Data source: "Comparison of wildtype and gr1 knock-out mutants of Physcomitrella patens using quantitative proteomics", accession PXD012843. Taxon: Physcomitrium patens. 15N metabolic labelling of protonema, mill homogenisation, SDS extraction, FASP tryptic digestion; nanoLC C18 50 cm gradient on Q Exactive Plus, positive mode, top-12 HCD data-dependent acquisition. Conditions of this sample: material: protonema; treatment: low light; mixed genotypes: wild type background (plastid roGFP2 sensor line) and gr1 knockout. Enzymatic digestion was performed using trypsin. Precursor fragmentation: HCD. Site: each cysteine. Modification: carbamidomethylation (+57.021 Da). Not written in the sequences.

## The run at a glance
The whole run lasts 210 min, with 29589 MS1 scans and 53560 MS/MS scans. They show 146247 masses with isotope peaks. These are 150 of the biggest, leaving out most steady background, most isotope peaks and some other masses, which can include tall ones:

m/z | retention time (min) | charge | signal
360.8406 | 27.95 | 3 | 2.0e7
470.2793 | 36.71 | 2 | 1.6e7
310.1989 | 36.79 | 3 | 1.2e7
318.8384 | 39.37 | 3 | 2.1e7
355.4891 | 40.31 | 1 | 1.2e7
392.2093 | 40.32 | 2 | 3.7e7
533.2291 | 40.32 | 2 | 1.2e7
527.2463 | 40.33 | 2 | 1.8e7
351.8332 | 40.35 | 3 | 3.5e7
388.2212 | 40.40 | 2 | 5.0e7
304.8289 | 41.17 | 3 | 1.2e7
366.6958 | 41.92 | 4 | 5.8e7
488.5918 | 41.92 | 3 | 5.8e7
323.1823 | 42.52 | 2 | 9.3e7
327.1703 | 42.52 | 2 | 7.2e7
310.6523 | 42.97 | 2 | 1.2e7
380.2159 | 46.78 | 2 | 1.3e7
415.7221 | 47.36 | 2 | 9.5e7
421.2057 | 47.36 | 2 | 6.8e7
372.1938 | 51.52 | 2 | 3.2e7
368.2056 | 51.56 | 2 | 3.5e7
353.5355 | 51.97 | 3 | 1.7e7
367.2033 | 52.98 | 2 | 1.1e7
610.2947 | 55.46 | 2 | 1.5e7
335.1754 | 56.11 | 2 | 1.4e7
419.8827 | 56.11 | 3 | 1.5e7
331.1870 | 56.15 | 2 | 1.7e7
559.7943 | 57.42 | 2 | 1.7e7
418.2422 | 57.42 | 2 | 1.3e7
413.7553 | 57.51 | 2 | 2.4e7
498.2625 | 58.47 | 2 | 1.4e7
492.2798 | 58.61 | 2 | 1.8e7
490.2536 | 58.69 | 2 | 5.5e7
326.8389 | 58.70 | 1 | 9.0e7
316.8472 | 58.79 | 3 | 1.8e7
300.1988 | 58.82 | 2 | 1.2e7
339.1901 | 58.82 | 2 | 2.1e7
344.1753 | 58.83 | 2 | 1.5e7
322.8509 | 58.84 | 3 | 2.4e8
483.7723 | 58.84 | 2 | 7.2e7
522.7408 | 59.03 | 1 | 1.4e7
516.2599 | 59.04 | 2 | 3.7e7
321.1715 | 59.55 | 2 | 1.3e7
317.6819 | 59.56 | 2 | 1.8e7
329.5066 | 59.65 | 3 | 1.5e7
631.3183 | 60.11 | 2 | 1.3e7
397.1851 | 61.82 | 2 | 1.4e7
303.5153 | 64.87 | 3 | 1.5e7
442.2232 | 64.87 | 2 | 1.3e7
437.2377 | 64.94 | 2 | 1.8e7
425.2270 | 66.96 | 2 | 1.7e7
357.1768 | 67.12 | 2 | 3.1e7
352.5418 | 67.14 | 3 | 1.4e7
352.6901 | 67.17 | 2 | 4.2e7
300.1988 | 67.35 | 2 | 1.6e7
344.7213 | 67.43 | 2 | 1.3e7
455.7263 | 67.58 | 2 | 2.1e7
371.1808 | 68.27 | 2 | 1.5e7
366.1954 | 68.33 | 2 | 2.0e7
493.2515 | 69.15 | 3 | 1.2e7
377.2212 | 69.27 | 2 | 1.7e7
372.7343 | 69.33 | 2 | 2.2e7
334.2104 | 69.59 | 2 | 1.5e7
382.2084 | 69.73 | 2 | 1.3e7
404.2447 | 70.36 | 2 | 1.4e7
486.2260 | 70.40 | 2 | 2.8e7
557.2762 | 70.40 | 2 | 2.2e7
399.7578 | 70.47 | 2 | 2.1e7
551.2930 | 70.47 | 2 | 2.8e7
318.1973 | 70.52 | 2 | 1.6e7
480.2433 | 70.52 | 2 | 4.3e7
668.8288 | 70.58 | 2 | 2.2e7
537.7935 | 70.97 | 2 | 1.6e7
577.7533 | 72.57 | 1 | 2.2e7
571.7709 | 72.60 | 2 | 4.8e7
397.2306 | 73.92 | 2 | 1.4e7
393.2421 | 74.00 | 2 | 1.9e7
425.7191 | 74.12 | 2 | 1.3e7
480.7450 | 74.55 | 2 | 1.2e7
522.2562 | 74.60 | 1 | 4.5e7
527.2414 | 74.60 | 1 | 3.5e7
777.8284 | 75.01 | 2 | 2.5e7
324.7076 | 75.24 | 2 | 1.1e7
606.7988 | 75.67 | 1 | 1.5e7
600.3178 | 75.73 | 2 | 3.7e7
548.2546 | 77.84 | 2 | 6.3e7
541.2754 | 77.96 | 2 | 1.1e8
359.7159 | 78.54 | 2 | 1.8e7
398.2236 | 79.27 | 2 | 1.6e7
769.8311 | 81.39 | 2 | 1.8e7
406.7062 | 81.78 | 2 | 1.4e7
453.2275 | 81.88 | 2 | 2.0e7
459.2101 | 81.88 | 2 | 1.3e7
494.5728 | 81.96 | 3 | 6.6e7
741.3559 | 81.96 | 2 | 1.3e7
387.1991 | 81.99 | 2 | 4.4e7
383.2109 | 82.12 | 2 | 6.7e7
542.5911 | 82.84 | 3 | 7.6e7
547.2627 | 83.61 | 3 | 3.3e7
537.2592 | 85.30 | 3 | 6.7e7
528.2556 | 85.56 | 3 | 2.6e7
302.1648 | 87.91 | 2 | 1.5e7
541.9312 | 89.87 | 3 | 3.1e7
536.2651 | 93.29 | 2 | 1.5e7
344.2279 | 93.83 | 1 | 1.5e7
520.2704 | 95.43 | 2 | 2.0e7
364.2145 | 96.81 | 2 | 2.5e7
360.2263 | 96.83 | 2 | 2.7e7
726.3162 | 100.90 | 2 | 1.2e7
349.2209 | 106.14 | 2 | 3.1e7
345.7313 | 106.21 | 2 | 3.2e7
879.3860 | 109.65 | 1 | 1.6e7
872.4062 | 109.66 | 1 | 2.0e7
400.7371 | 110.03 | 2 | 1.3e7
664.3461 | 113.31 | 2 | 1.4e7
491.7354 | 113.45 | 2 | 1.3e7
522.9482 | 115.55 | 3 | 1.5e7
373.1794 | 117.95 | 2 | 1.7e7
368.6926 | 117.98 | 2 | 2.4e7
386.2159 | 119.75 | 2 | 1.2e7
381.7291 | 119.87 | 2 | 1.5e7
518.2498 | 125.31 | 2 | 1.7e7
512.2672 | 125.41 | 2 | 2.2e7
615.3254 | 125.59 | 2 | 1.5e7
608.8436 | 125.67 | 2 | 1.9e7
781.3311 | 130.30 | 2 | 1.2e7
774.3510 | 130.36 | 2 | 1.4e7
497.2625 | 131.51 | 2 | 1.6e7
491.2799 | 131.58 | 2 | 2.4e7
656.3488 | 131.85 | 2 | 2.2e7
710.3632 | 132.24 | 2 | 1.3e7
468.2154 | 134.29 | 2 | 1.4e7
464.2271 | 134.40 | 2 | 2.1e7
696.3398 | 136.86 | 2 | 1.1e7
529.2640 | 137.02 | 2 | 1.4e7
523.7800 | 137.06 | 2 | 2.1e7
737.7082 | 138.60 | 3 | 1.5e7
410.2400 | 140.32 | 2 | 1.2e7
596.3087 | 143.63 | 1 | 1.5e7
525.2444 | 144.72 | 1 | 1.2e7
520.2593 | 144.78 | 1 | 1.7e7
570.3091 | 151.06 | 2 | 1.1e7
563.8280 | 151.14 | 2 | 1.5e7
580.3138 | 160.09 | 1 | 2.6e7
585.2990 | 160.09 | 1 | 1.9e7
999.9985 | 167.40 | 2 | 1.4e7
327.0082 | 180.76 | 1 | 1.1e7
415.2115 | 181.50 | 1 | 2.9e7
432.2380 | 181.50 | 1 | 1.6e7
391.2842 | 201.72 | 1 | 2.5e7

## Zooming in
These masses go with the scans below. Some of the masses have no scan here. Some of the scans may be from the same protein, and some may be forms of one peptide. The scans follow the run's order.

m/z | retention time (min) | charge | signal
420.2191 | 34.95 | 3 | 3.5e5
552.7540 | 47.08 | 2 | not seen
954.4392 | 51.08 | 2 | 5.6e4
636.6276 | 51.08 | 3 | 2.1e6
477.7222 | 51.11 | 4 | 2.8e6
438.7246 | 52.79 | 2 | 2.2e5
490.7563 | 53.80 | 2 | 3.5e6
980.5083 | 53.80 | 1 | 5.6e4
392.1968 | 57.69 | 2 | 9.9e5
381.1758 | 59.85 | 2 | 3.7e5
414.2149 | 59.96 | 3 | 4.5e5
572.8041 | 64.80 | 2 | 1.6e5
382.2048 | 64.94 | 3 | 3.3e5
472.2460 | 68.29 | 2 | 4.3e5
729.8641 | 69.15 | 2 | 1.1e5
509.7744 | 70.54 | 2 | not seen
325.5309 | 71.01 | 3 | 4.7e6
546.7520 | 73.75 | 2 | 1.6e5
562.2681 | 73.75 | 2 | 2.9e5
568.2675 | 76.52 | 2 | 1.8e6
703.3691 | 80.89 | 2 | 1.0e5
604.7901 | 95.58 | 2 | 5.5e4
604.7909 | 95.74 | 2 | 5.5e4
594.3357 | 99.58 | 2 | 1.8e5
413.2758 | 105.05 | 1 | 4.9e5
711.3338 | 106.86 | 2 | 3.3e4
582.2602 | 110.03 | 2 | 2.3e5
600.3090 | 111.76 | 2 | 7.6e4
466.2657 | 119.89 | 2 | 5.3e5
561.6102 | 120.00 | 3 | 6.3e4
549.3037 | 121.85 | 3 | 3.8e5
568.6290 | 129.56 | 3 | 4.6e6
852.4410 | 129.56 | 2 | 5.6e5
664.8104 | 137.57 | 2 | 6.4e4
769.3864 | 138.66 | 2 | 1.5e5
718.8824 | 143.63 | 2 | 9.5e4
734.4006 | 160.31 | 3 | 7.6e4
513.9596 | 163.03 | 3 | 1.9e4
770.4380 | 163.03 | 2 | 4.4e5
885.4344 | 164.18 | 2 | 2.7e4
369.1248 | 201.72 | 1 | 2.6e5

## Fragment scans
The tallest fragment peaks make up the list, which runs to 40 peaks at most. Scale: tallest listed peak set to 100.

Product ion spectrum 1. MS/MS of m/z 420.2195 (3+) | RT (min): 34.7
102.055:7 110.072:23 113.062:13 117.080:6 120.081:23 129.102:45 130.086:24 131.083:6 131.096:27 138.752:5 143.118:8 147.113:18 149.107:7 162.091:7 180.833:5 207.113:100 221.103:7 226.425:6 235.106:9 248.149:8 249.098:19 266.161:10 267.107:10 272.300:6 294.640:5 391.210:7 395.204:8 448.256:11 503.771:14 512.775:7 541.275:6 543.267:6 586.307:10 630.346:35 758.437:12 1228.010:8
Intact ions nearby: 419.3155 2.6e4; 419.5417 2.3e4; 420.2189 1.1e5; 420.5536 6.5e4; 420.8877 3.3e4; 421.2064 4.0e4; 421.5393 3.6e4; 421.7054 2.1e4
Marked peaks: {"102.055": "imm. E", "110.072": "imm. H", "120.081": "imm. F", "129.102": "y1-H2O", "130.086": "y1-NH3", "147.113": "y1", "207.113": "a2", "235.106": "b2", "249.098": "int(EH-H2O)", "266.161": "int(HK)", "267.107": "int(EH)", "391.210": "y10(3+)", "395.204": "int(EHK)", "448.256": "y8(2+)", "503.771": "y9-H2O(2+)", "512.775": "y9(2+)", "586.307": "y10(2+)", "630.346": "y6", "758.437": "y7"}
Interpretation: SFEHKPSEGLK
Match probability: 0.99

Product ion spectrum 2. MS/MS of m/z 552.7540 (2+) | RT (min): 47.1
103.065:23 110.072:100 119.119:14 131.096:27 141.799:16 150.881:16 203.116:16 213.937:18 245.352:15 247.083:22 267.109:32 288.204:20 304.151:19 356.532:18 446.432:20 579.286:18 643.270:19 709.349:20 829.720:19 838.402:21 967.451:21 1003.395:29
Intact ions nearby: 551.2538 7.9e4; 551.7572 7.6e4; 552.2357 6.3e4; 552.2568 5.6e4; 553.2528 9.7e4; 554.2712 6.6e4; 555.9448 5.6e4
Marked peaks: {"110.072": "imm. H", "267.109": "b2", "288.204": "y2", "709.349": "y5", "838.402": "y6", "967.451": "y7"}
Interpretation: HEEYEELR
Match probability: 0.80

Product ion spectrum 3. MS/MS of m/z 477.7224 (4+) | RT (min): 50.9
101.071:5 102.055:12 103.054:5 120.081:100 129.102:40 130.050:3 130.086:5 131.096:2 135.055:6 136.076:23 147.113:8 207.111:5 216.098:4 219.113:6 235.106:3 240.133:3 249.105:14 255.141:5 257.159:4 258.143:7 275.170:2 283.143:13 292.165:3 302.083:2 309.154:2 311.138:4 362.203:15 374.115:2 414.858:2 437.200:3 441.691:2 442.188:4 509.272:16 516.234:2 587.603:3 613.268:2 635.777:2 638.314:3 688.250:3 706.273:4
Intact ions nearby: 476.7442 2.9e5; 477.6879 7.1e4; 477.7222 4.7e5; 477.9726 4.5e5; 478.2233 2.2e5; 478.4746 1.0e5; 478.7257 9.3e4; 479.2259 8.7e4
Marked peaks: {"101.071": "imm. Q", "102.055": "imm. E", "120.081": "imm. F", "129.102": "y1-H2O", "130.086": "y1-NH3", "136.076": "imm. Y", "147.113": "y1", "207.111": "int(FS-CO)", "216.098": "int(SQ)", "235.106": "int(FS)", "255.141": "y4(2+)", "257.159": "y2-H2O", "258.143": "y2-NH3", "275.170": "y2", "283.143": "a2", "292.165": "int(YK)", "311.138": "b2", "362.203": "y3", "509.272": "y4", "587.603": "y14(3+)", "635.777": "b10(2+)", "638.314": "y5"}
Interpretation: FYKEEEKNDSEFSQK
Match probability: 0.99

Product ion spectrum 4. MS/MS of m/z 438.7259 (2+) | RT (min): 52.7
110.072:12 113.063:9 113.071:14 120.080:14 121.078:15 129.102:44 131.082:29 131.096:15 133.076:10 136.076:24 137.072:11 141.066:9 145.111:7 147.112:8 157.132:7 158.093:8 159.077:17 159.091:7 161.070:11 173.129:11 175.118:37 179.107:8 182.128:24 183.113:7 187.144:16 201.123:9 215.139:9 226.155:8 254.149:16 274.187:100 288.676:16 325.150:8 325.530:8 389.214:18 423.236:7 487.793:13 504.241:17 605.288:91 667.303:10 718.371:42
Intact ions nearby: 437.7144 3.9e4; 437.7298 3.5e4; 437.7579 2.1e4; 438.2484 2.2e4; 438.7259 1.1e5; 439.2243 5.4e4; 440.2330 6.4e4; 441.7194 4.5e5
Marked peaks: {"131.082": "a2", "141.066": "b2-H2O", "158.093": "y1-NH3", "159.077": "b2", "175.118": "y1", "187.144": "int(TI-CO)", "215.139": "int(TI)", "254.149": "b3-H2O", "274.187": "y2", "389.214": "y3", "504.241": "y4", "605.288": "y5", "718.371": "y6"}
Interpretation: GTITDDVR
Match probability: 0.99

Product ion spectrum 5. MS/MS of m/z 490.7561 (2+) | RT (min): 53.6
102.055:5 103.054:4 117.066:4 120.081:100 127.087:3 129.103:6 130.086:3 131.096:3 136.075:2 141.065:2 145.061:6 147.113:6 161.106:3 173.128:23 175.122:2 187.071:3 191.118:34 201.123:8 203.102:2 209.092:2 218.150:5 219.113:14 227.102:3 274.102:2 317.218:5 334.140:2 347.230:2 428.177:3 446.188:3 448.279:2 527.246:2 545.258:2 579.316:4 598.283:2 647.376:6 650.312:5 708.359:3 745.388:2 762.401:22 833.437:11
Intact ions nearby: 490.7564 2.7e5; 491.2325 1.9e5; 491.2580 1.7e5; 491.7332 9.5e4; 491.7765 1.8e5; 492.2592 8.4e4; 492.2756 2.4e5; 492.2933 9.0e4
Marked peaks: {"120.081": "imm. F", "129.103": "y1-H2O", "130.086": "y1-NH3", "147.113": "y1", "187.071": "int(AD)", "191.118": "a2", "201.123": "y2-NH3", "203.102": "int(TT)", "218.150": "y2", "219.113": "b2", "317.218": "y3", "334.140": "b3", "647.376": "y7", "762.401": "y8", "833.437": "y9"}
Interpretation: FADGTTAVAK
Match probability: 0.99
Apparently also in the isolation window: SGEEMTSLK, 2+, precursor 491.23. Ions: b2 145.061, b3 274.102, y3 347.230, y4 448.279, y5 579.316, y6 708.359

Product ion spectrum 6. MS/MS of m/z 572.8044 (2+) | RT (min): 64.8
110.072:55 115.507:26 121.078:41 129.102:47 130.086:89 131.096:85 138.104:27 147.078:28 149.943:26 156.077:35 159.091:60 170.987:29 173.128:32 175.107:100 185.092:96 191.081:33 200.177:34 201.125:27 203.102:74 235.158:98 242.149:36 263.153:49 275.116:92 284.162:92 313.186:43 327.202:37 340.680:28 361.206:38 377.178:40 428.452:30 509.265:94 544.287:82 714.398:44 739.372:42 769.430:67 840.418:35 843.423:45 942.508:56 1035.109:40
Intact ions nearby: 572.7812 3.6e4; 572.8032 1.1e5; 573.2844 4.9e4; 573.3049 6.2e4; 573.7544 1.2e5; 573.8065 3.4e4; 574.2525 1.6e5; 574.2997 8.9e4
Marked peaks: {"110.072": "imm. H", "129.102": "y1-H2O", "130.086": "y1-NH3", "175.107": "a2", "185.092": "b2-H2O", "203.102": "b2", "284.162": "b3-H2O", "544.287": "y4", "714.398": "y6", "843.423": "y7", "942.508": "y8"}
Interpretation: TTVEGLPYHK
Match probability: 0.90

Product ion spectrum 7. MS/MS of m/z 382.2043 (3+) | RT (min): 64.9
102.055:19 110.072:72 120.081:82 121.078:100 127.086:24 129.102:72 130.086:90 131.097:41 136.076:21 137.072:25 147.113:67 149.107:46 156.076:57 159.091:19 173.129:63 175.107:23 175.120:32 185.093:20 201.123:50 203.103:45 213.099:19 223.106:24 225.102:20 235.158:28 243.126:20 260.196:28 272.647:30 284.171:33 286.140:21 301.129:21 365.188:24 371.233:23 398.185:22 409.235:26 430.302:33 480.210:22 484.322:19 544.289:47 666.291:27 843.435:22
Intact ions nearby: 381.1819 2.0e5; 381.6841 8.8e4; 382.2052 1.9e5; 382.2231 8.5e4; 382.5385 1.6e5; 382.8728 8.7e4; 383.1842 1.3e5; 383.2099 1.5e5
The same neutral mass as scan 6, in a different charge state and at about the same time. The peaks in common include that scan's b2, y4 and y7.
Marked peaks: {"102.055": "imm. E", "110.072": "imm. H", "129.102": "y1-H2O", "130.086": "y1-NH3", "136.076": "imm. Y", "147.113": "y1", "175.107": "a2", "185.093": "b2-H2O", "203.103": "b2", "272.647": "y4(2+)", "284.171": "y2", "286.140": "int(VEG)", "398.185": "int(PYH)", "544.289": "y4", "843.435": "y7"}
Interpretation: TTVEGLPYHK
Match probability: 0.99

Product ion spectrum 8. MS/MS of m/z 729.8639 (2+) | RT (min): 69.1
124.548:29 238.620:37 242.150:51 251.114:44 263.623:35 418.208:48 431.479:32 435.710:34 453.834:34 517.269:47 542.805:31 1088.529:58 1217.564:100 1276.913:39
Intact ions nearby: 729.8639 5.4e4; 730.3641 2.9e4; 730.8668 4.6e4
Marked peaks: {"242.150": "b2", "418.208": "y3", "517.269": "y4", "1088.529": "y9", "1217.564": "y10"}
Interpretation: IQEEQSNLVNER
Match probability: 0.90

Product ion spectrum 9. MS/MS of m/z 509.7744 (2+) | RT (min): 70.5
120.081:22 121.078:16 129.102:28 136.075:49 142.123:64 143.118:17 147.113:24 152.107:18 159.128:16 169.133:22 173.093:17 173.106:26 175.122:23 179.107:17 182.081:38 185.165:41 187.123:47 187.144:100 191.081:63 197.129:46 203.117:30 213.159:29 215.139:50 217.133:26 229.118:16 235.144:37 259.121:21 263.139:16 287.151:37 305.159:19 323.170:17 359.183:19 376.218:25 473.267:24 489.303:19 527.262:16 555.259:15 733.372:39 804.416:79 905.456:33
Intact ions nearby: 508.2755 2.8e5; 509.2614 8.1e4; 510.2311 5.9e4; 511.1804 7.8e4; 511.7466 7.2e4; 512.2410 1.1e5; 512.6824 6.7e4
Marked peaks: {"129.102": "y1-H2O", "147.113": "y1", "187.144": "a2", "197.129": "b2-H2O", "215.139": "b2", "376.218": "y4", "489.303": "y5", "733.372": "y7", "804.416": "y8", "905.456": "y9"}
Interpretation: LTADEIAASK
Match probability: 0.99

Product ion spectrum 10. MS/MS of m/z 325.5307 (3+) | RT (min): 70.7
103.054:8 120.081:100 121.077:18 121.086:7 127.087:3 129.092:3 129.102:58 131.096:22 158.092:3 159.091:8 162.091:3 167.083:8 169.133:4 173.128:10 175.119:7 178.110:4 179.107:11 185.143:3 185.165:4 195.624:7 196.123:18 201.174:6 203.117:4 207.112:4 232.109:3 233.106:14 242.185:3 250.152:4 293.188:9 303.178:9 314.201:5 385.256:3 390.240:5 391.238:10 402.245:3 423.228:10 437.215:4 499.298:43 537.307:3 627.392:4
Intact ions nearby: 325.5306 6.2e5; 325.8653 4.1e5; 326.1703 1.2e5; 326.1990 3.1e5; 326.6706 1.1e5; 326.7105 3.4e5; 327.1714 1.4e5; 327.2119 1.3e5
Marked peaks: {"120.081": "imm. F", "158.092": "y1-NH3", "175.119": "y1", "207.112": "a2", "242.185": "int(LK)", "250.152": "y5(2+)", "303.178": "y3", "314.201": "y6(2+)", "402.245": "y4", "499.298": "y5", "627.392": "y6"}
Interpretation: FSLKPVAGR
Match probability: 0.99

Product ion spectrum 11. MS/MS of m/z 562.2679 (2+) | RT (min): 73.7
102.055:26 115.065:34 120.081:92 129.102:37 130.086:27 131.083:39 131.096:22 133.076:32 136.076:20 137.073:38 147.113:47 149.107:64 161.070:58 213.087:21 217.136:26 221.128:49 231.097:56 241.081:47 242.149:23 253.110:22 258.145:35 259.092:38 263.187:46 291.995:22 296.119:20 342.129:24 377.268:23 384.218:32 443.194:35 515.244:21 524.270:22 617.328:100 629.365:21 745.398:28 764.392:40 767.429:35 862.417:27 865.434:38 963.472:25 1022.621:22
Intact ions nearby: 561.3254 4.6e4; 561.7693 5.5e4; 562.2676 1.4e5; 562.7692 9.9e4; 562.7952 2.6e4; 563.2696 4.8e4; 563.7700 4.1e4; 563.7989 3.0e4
Marked peaks: {"102.055": "a1", "120.081": "imm. F", "129.102": "y1-H2O", "130.086": "y1-NH3", "147.113": "y1", "231.097": "a2", "241.081": "b2-H2O", "258.145": "y2-NH3", "259.092": "b2", "342.129": "b3-H2O", "617.328": "y5", "764.392": "y6", "865.434": "y7"}
Interpretation: EETFDNLQK
Match probability: 0.98

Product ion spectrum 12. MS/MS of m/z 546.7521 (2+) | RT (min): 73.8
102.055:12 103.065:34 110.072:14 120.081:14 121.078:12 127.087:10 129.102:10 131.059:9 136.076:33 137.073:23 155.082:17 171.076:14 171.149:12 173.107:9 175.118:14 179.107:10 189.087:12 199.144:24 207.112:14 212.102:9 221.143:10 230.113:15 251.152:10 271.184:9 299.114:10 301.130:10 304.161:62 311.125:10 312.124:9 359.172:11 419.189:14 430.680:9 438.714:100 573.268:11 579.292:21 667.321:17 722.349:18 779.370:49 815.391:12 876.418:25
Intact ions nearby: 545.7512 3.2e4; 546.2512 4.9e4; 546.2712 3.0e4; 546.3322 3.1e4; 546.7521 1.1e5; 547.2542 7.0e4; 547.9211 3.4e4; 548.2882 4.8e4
Marked peaks: {"102.055": "a1", "120.081": "imm. F", "127.087": "int(PG-CO)", "155.082": "int(PG)", "175.118": "y1", "189.087": "a2", "212.102": "int(PGG)", "304.161": "y2", "359.172": "int(PGGF)", "419.189": "y3", "438.714": "y8(2+)", "573.268": "int(PGGFVD)", "722.349": "y6", "779.370": "y7", "876.418": "y8"}
Interpretation: ESPGGFVDER
Match probability: 0.99

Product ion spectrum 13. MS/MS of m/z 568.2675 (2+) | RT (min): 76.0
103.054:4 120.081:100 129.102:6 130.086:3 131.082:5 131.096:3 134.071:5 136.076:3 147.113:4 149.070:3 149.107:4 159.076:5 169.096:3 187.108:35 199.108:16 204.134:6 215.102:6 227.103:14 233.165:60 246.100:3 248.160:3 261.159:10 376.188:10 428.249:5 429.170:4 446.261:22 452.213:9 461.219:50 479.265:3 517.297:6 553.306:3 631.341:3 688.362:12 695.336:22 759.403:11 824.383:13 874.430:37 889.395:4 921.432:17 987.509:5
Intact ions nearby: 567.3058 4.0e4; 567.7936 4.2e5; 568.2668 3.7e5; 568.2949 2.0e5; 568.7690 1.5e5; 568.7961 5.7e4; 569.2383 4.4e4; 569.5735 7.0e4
Marked peaks: {"120.081": "imm. F", "129.102": "y1-H2O", "130.086": "y1-NH3", "147.113": "y1", "187.108": "a2", "199.108": "int(PE-CO)", "204.134": "y2", "215.102": "b2", "227.103": "int(PE)", "452.213": "y8-H2O(2+)", "461.219": "y8(2+)", "479.265": "y4", "695.336": "y6", "824.383": "y7", "921.432": "y8"}
Interpretation: DVPESEFQGK
Match probability: 0.99
Apparently also in the isolation window: FLDAGNAPTTK, 2+, precursor 567.79. Ions: y2 248.160, b2 261.159, b3 376.188, y4 446.261, y5 517.297, y6 631.341, y7 688.362, y8 759.403, y9 874.430, y10 987.509

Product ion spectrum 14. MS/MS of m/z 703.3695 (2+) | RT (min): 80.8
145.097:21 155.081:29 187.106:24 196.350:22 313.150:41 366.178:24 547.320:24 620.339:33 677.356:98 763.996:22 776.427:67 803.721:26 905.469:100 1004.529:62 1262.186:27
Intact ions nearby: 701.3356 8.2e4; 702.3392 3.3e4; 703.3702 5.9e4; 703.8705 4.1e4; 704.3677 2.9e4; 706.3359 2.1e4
Marked peaks: {"145.097": "a2", "155.081": "b2-H2O", "313.150": "b4-H2O", "620.339": "y6", "677.356": "y7", "776.427": "y8", "905.469": "y9", "1004.529": "y10"}
Interpretation: ATASAVEVGGSTISR
Match probability: 0.90

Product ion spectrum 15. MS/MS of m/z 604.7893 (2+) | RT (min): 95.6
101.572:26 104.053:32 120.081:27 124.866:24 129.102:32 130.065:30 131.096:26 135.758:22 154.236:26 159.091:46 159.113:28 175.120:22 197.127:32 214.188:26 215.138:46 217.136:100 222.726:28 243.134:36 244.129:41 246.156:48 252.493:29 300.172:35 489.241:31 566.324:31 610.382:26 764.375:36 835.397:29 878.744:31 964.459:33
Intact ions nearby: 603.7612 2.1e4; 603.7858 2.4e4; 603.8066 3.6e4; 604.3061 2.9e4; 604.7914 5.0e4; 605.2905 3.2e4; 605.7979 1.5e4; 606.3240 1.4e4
Marked peaks: {"104.053": "imm. M", "120.081": "imm. F", "175.120": "y1", "217.136": "a2", "246.156": "y2", "489.241": "y5", "764.375": "y7", "835.397": "y8", "964.459": "y9"}
Interpretation: MIEAQFGADAR
Match probability: 0.99

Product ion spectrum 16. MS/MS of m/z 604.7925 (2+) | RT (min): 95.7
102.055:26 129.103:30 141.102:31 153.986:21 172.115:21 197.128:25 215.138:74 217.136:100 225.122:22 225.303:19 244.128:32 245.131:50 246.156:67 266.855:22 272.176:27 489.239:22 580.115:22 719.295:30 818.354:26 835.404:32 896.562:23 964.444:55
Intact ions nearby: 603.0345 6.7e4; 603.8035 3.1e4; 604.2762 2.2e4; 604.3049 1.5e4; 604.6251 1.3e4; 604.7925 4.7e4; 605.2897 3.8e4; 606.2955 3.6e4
Same precursor as scan 15 and at about the same time. The peaks in common include scan 15's y2, y5, y8 and y9.
Marked peaks: {"102.055": "imm. E", "217.136": "a2", "245.131": "b2", "246.156": "y2", "489.239": "y5", "835.404": "y8", "964.444": "y9"}
Interpretation: MIEAQFGADAR
Match probability: 0.85

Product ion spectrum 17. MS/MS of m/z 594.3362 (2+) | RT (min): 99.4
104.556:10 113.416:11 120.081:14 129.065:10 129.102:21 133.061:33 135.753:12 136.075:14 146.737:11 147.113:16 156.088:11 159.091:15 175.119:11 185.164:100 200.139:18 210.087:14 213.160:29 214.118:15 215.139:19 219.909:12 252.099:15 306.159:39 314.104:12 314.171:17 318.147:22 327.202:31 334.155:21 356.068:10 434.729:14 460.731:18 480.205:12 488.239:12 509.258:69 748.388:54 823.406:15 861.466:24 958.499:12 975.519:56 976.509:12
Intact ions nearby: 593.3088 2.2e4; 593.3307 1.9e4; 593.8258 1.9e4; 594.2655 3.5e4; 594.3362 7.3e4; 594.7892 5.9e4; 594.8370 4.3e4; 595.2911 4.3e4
Marked peaks: {"129.102": "y1-H2O", "147.113": "y1", "185.164": "a2", "213.160": "b2", "327.202": "b3", "748.388": "y8", "861.466": "y9", "958.499": "y10-NH3", "975.519": "y10"}
Interpretation: LVNLGSSEAGLK
Match probability: 0.90

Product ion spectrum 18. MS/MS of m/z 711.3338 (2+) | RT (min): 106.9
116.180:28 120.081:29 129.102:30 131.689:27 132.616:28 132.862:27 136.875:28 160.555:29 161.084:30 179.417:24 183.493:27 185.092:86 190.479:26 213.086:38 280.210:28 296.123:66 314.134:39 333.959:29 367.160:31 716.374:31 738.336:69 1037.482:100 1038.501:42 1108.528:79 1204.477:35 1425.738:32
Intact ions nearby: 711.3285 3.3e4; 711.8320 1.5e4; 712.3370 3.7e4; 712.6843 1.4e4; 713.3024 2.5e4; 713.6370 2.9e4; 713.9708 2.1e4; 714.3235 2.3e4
Marked peaks: {"120.081": "imm. F", "129.102": "y1-H2O", "185.092": "a2", "213.086": "b2", "296.123": "b3-H2O", "314.134": "b3", "367.160": "b4-H2O", "738.336": "y7", "1037.482": "y10", "1108.528": "y11"}
Interpretation: DPTAGELGSNFGEK
Match probability: 0.90

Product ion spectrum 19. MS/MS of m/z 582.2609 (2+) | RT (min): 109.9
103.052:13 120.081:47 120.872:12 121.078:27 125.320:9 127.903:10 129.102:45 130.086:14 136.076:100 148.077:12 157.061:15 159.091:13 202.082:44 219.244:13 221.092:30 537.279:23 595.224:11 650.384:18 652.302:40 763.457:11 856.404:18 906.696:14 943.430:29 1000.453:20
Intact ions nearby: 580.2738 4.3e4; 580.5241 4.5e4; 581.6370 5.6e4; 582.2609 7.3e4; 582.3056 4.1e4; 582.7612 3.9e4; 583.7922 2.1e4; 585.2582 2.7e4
Marked peaks: {"120.081": "imm. F", "136.076": "imm. Y", "202.082": "int(GSG)", "221.092": "b2", "537.279": "y5", "652.302": "y6", "856.404": "y8", "943.430": "y9", "1000.453": "y10"}
Interpretation: YGSGFDFSAGR
Match probability: 0.99

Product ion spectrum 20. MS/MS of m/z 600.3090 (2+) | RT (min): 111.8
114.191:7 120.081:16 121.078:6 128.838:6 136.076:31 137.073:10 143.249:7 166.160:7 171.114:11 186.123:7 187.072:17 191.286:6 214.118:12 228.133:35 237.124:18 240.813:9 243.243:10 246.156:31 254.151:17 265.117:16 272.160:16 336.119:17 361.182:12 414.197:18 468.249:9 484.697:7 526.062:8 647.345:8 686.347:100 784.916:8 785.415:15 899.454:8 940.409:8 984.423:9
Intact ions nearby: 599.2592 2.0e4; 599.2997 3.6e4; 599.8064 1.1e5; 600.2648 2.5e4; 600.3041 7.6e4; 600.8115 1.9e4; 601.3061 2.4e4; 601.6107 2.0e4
Marked peaks: {"186.123": "int(NV-CO)", "187.072": "b2", "214.118": "int(NV)", "228.133": "int(LN)", "246.156": "y2", "272.160": "a3", "361.182": "y3", "414.197": "b4", "686.347": "y6", "785.415": "y7", "899.454": "y8"}
Interpretation: ADLNVPLDDAR picked at isotope +1
Match probability: 0.99

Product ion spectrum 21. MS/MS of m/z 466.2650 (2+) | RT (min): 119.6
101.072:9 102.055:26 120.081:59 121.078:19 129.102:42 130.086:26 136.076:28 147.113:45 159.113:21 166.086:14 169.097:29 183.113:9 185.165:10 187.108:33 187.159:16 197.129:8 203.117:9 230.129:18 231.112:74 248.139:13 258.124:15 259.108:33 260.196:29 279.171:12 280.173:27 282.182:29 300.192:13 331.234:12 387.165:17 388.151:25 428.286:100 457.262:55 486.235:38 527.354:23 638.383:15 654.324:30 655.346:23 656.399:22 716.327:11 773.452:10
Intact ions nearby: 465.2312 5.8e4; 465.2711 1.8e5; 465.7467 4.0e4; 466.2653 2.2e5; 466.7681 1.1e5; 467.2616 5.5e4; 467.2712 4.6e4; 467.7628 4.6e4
Marked peaks: {"101.072": "a1", "102.055": "imm. E", "120.081": "imm. F", "129.102": "y1-H2O", "130.086": "y1-NH3", "147.113": "y1", "169.097": "int(PA)", "197.129": "int(VP)", "248.139": "a2", "258.124": "b2-H2O", "259.108": "b2-NH3", "260.196": "y2", "282.182": "int(PAL)", "331.234": "y3", "387.165": "b3-H2O", "388.151": "b3-NH3", "428.286": "y4", "457.262": "parent-H2O(2+)", "486.235": "b4-H2O", "527.354": "y5", "638.383": "y6-H2O", "654.324": "b6-H2O", "656.399": "y6"}
Interpretation: QFEVPALK
Match probability: 0.99

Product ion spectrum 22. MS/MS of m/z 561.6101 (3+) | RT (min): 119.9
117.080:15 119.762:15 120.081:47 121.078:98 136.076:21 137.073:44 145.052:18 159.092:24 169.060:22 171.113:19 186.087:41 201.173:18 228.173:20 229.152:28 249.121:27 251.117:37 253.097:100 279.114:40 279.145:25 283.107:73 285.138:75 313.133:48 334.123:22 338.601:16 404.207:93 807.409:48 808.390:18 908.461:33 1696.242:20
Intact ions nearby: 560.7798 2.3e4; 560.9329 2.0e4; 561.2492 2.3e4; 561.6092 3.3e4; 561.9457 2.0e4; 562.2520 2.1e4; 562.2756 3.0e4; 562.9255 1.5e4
Marked peaks: {"120.081": "imm. F", "169.060": "b2-NH3", "186.087": "b2", "404.207": "y7(2+)", "807.409": "y7", "908.461": "y8"}
Interpretation: ANFDDVLTPPDHVSR
Match probability: 0.60

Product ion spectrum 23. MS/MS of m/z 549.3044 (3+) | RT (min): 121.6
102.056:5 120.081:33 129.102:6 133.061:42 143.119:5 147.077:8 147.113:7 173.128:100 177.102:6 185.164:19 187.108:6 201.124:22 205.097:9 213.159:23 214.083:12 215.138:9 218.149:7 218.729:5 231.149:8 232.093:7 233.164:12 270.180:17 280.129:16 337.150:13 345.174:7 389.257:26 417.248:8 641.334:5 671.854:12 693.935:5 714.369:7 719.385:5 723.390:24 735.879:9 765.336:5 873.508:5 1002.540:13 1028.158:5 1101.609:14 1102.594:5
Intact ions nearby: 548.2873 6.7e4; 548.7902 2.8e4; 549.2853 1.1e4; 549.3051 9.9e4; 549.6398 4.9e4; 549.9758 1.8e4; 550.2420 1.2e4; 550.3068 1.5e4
Marked peaks: {"102.056": "imm. E", "129.102": "y1-H2O", "147.113": "y1", "173.128": "a2", "201.124": "b2", "214.083": "int(GSS-H2O)", "218.149": "y2", "232.093": "int(GSS)", "345.174": "b4", "723.390": "y14(2+)", "873.508": "y8", "1002.540": "y9", "1101.609": "y10"}
Interpretation: SIGSSLVEEDKIGLAK
Match probability: 0.90

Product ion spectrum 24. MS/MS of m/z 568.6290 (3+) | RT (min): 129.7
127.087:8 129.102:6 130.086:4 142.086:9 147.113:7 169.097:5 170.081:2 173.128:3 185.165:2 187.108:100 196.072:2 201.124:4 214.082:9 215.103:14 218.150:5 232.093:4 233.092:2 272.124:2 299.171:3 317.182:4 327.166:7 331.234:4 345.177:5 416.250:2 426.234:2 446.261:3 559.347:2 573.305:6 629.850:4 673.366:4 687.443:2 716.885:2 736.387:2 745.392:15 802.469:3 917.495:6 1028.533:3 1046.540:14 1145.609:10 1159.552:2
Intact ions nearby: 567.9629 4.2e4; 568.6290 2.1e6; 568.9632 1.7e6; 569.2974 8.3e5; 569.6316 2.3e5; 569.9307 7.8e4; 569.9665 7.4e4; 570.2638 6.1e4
Marked peaks: {"129.102": "y1-H2O", "130.086": "y1-NH3", "147.113": "y1", "187.108": "a2", "201.124": "y2-NH3", "214.082": "int(GSS-H2O)", "215.103": "b2", "218.150": "y2", "232.093": "int(GSS)", "272.124": "b3", "331.234": "y3", "345.177": "int(GSSL)", "446.261": "y4", "559.347": "y5", "573.305": "y10(2+)", "629.850": "y11(2+)", "673.366": "y12(2+)", "687.443": "y6", "716.885": "y13(2+)", "736.387": "y14-H2O(2+)", "745.392": "y14(2+)", "802.469": "y7", "917.495": "y8", "1028.533": "y9-H2O", "1046.540": "y9", "1145.609": "y10"}
Interpretation: DVGSSLVEDDKIDLAK
Match probability: 0.99

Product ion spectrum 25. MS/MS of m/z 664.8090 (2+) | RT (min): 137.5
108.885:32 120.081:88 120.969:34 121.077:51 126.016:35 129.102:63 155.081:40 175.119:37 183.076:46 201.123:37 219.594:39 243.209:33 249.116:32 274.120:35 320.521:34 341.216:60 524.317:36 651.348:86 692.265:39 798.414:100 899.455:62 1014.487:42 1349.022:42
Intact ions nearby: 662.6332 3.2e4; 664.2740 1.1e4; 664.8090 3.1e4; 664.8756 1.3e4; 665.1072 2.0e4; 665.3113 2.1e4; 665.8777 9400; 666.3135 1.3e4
Marked peaks: {"120.081": "imm. F", "175.119": "y1", "183.076": "b2-H2O", "651.348": "y5", "798.414": "y6", "899.455": "y7", "1014.487": "y8"}
Interpretation: EANDTFSEFIR
Match probability: 0.99

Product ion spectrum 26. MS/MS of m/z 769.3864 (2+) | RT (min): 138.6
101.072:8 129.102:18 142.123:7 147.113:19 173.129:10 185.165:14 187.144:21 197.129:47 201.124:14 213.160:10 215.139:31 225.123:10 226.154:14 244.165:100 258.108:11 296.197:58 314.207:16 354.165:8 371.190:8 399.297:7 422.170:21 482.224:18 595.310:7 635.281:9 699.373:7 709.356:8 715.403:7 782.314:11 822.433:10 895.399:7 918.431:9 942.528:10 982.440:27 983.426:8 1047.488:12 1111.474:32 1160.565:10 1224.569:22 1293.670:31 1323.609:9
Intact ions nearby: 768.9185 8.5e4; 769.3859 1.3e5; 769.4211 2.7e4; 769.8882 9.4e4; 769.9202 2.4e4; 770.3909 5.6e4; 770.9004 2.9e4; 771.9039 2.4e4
Marked peaks: {"129.102": "y1-H2O", "147.113": "y1", "173.129": "int(TV-CO)", "185.165": "int(VI-CO)", "187.144": "a2", "197.129": "b2-H2O", "201.124": "int(TV)", "213.160": "int(VI)", "215.139": "b2", "296.197": "b3-H2O", "314.207": "b3", "422.170": "y3", "635.281": "y5", "782.314": "y6", "895.399": "y7", "918.431": "y8-CH4SO", "982.440": "y8", "1111.474": "y9", "1160.565": "y10-CH4SO", "1224.569": "y10"}
Interpretation: ITVIESLM(+15.99)NVCDK
Match probability: 0.99

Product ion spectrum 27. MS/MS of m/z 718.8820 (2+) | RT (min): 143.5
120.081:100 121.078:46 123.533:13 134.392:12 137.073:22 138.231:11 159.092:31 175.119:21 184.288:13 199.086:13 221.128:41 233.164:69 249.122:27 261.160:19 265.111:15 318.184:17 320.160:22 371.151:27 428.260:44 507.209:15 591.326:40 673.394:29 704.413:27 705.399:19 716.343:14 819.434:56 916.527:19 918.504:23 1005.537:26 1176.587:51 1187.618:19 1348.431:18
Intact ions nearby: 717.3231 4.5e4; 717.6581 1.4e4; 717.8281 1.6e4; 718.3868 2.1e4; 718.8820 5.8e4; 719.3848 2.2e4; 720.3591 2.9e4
Marked peaks: {"120.081": "imm. F", "175.119": "y1", "233.164": "a2", "261.160": "b2", "318.184": "b3", "428.260": "y4", "591.326": "y5", "704.413": "y6", "819.434": "y7", "918.504": "y8", "1005.537": "y9", "1176.587": "y11", "1187.618": "b11-H2O"}
Interpretation: FLGNSVDIYPVGR
Match probability: 0.99

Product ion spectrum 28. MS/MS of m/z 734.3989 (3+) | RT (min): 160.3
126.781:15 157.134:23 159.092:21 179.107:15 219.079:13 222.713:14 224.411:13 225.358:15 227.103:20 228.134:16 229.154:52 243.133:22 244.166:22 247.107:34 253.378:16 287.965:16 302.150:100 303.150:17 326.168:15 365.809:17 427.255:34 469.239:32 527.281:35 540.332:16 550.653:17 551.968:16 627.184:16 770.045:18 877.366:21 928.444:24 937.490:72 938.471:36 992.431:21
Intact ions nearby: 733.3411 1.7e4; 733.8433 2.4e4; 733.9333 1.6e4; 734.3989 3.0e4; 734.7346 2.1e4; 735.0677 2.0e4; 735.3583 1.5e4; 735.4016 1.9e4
Marked peaks: {"157.134": "a2", "244.166": "y2", "427.255": "b4", "469.239": "y9(2+)", "527.281": "y5", "540.332": "b5"}
Interpretation: ALLELPEVQASLPANQPDAPK
Match probability: 0.90

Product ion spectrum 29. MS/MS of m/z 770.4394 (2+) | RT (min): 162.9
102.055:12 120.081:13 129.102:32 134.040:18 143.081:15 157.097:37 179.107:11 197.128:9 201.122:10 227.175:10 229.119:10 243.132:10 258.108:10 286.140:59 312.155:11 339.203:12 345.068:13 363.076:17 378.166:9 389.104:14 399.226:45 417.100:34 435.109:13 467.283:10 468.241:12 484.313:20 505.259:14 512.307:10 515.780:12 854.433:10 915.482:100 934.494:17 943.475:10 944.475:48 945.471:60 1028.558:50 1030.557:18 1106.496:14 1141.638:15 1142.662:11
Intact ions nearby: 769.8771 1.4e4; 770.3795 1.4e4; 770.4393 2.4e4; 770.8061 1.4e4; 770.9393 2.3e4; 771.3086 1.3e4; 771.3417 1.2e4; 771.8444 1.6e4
Marked peaks: {"102.055": "imm. E", "129.102": "a2", "143.081": "int(AA)", "157.097": "b2", "197.128": "int(PV)", "201.122": "int(VT)", "227.175": "int(LI)", "229.119": "int(VE)", "243.132": "int(EL)", "258.108": "int(AAD)", "286.140": "b3", "312.155": "int(PVD)", "399.226": "b4", "484.313": "a5", "505.259": "y5", "512.307": "b5", "915.482": "y9", "1028.558": "y10", "1141.638": "y11"}
Interpretation: GVELILPVDVTAADK
Match probability: 0.90

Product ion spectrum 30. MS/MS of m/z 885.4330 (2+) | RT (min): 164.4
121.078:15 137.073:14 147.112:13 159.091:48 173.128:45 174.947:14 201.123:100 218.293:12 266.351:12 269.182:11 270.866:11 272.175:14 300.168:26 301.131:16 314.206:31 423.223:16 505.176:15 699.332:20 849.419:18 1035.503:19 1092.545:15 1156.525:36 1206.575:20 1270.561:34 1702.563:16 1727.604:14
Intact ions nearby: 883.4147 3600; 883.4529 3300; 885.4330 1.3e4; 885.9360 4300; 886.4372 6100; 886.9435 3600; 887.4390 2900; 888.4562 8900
Marked peaks: {"147.112": "y1", "159.091": "imm. W", "173.128": "a2", "201.123": "b2", "272.175": "int(LW-CO)", "300.168": "int(LW)", "301.131": "int(WN)", "314.206": "b3", "423.223": "y3", "699.332": "y5", "1035.503": "y9-CH4SO", "1156.525": "y10", "1206.575": "y11-CH4SO", "1270.561": "y11"}
Interpretation: TVLWNGPM(+15.99)GVFEFEK
Match probability: 0.99

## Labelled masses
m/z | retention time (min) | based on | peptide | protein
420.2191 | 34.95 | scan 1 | SFEHKPSEGLK | LIM zinc-binding domain-containing protein (A9SHN8)
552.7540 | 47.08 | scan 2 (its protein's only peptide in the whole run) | HEEYEELR (uncertain) | Rab-GAP TBC domain-containing protein (A0A2K1LAN3), if the peptide is right (rests on one peptide)
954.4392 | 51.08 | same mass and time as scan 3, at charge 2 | FYKEEEKNDSEFSQK | Phosphoglycerate kinase (A9TC11)
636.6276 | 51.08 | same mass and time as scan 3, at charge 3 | FYKEEEKNDSEFSQK | Phosphoglycerate kinase (A9TC11)
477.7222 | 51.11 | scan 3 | FYKEEEKNDSEFSQK | Phosphoglycerate kinase (A9TC11)
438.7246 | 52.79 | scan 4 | GTITDDVR | Large ribosomal subunit protein uL15/eL18 domain-containing protein (A9TSA3)
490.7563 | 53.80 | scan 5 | FADGTTAVAK | Phosphoglycerate kinase (A9TC11)
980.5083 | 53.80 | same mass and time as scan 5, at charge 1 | FADGTTAVAK | Phosphoglycerate kinase (A9TC11)
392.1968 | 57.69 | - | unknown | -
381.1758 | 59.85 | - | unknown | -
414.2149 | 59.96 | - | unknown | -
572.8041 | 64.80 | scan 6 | TTVEGLPYHK | LIM zinc-binding domain-containing protein (A9SHN8)
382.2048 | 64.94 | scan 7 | TTVEGLPYHK | LIM zinc-binding domain-containing protein (A9SHN8)
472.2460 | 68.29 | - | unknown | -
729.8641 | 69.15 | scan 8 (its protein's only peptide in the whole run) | IQEEQSNLVNER | OTU domain-containing protein (A9SIR2) (rests on one peptide)
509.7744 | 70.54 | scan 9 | LTADEIAASK | Cyclohexanone monooxygenase (A0A2K1J202)
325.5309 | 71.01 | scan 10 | FSLKPVAGR | Phosphoglycerate kinase (A9TC11)
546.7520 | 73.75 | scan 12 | ESPGGFVDER | Cyclohexanone monooxygenase (A0A2K1J202)
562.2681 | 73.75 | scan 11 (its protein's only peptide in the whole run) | EETFDNLQK | Large ribosomal subunit protein uL13c (A0A2K1ITU6) (rests on one peptide)
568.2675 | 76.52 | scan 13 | DVPESEFQGK | Phosphoglycerate kinase (A9TC11)
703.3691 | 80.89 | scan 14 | ATASAVEVGGSTISR | phenylalanine--tRNA ligase (A0A2K1KJW6)
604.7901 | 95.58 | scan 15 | MIEAQFGADAR | GSTZ1
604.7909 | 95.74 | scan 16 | MIEAQFGADAR | GSTZ1
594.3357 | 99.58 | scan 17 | LVNLGSSEAGLK | 4a-hydroxytetrahydrobiopterin dehydratase (A9RE68)
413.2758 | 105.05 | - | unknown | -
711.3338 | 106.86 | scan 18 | DPTAGELGSNFGEK | 4a-hydroxytetrahydrobiopterin dehydratase (A9RE68)
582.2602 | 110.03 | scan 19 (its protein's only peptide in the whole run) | YGSGFDFSAGR | NADP-dependent oxidoreductase domain-containing protein (A9TD50) (rests on one peptide)
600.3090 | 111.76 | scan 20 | ADLNVPLDDAR picked at isotope +1 | a variant or close relative of Phosphoglycerate kinase (A9TC11)
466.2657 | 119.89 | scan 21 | QFEVPALK | Large ribosomal subunit protein uL15/eL18 domain-containing protein (A9TSA3)
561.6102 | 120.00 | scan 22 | ANFDDVLTPPDHVSR (uncertain) | phenylalanine--tRNA ligase (A0A2K1KJW6), if the peptide is right
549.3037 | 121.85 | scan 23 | SIGSSLVEEDKIGLAK | a variant or close relative of Phosphoglycerate kinase (A9TC11)
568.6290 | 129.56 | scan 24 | DVGSSLVEDDKIDLAK | Phosphoglycerate kinase (A9TC11)
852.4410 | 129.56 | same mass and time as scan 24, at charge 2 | DVGSSLVEDDKIDLAK | Phosphoglycerate kinase (A9TC11)
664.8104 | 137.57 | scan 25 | EANDTFSEFIR | Cyclohexanone monooxygenase (A0A2K1J202)
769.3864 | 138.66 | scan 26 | ITVIESLM(+15.99)NVCDK | Phosphoglycerate kinase (A9TC11)
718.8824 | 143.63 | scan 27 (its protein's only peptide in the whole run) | FLGNSVDIYPVGR | Oxysterol-binding protein (A9T0Z3) (rests on one peptide)
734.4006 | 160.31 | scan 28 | ALLELPEVQASLPANQPDAPK | GSTZ1
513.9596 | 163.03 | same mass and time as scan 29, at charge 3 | GVELILPVDVTAADK | Phosphoglycerate kinase (A9TC11)
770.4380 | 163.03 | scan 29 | GVELILPVDVTAADK | Phosphoglycerate kinase (A9TC11)
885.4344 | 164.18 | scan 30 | TVLWNGPM(+15.99)GVFEFEK | Phosphoglycerate kinase (A9TC11)
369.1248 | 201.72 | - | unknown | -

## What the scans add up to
- Scans 1, 6 and 7: 2 peptides of LIM zinc-binding domain-containing protein (LOC112288995, A9SHN8). These scans cover residues 75-85 and 122-131 of its 191 residues.
- Scans 3, 5, 10, 13, 20, 23, 24, 26, 29 and 30: 10 peptides of Phosphoglycerate kinase (LOC112281452, A9TC11) or of its close relatives.
- Scans 4 and 21: 2 peptides of Large ribosomal subunit protein uL15/eL18 domain-containing protein (LOC112278218, A9TSA3). These scans cover residues 83-98 of its 186 residues.
- Scans 9, 12 and 25: 3 peptides of Cyclohexanone monooxygenase (LOC112295402, A0A2K1J202). These scans cover residues 221-230, 242-251 and 293-303 of its 540 residues.
- Scans 15, 16 and 28: 2 peptides of Glutathione S-transferase zeta 1 (GSTZ1, A9TX47). These scans cover residues 130-140 and 205-225 of its 225 residues.
- Scans 17 and 18: 2 peptides of 4a-hydroxytetrahydrobiopterin dehydratase (LOC112293617, A9RE68). These scans cover residues 63-76 and 129-140 of its 221 residues.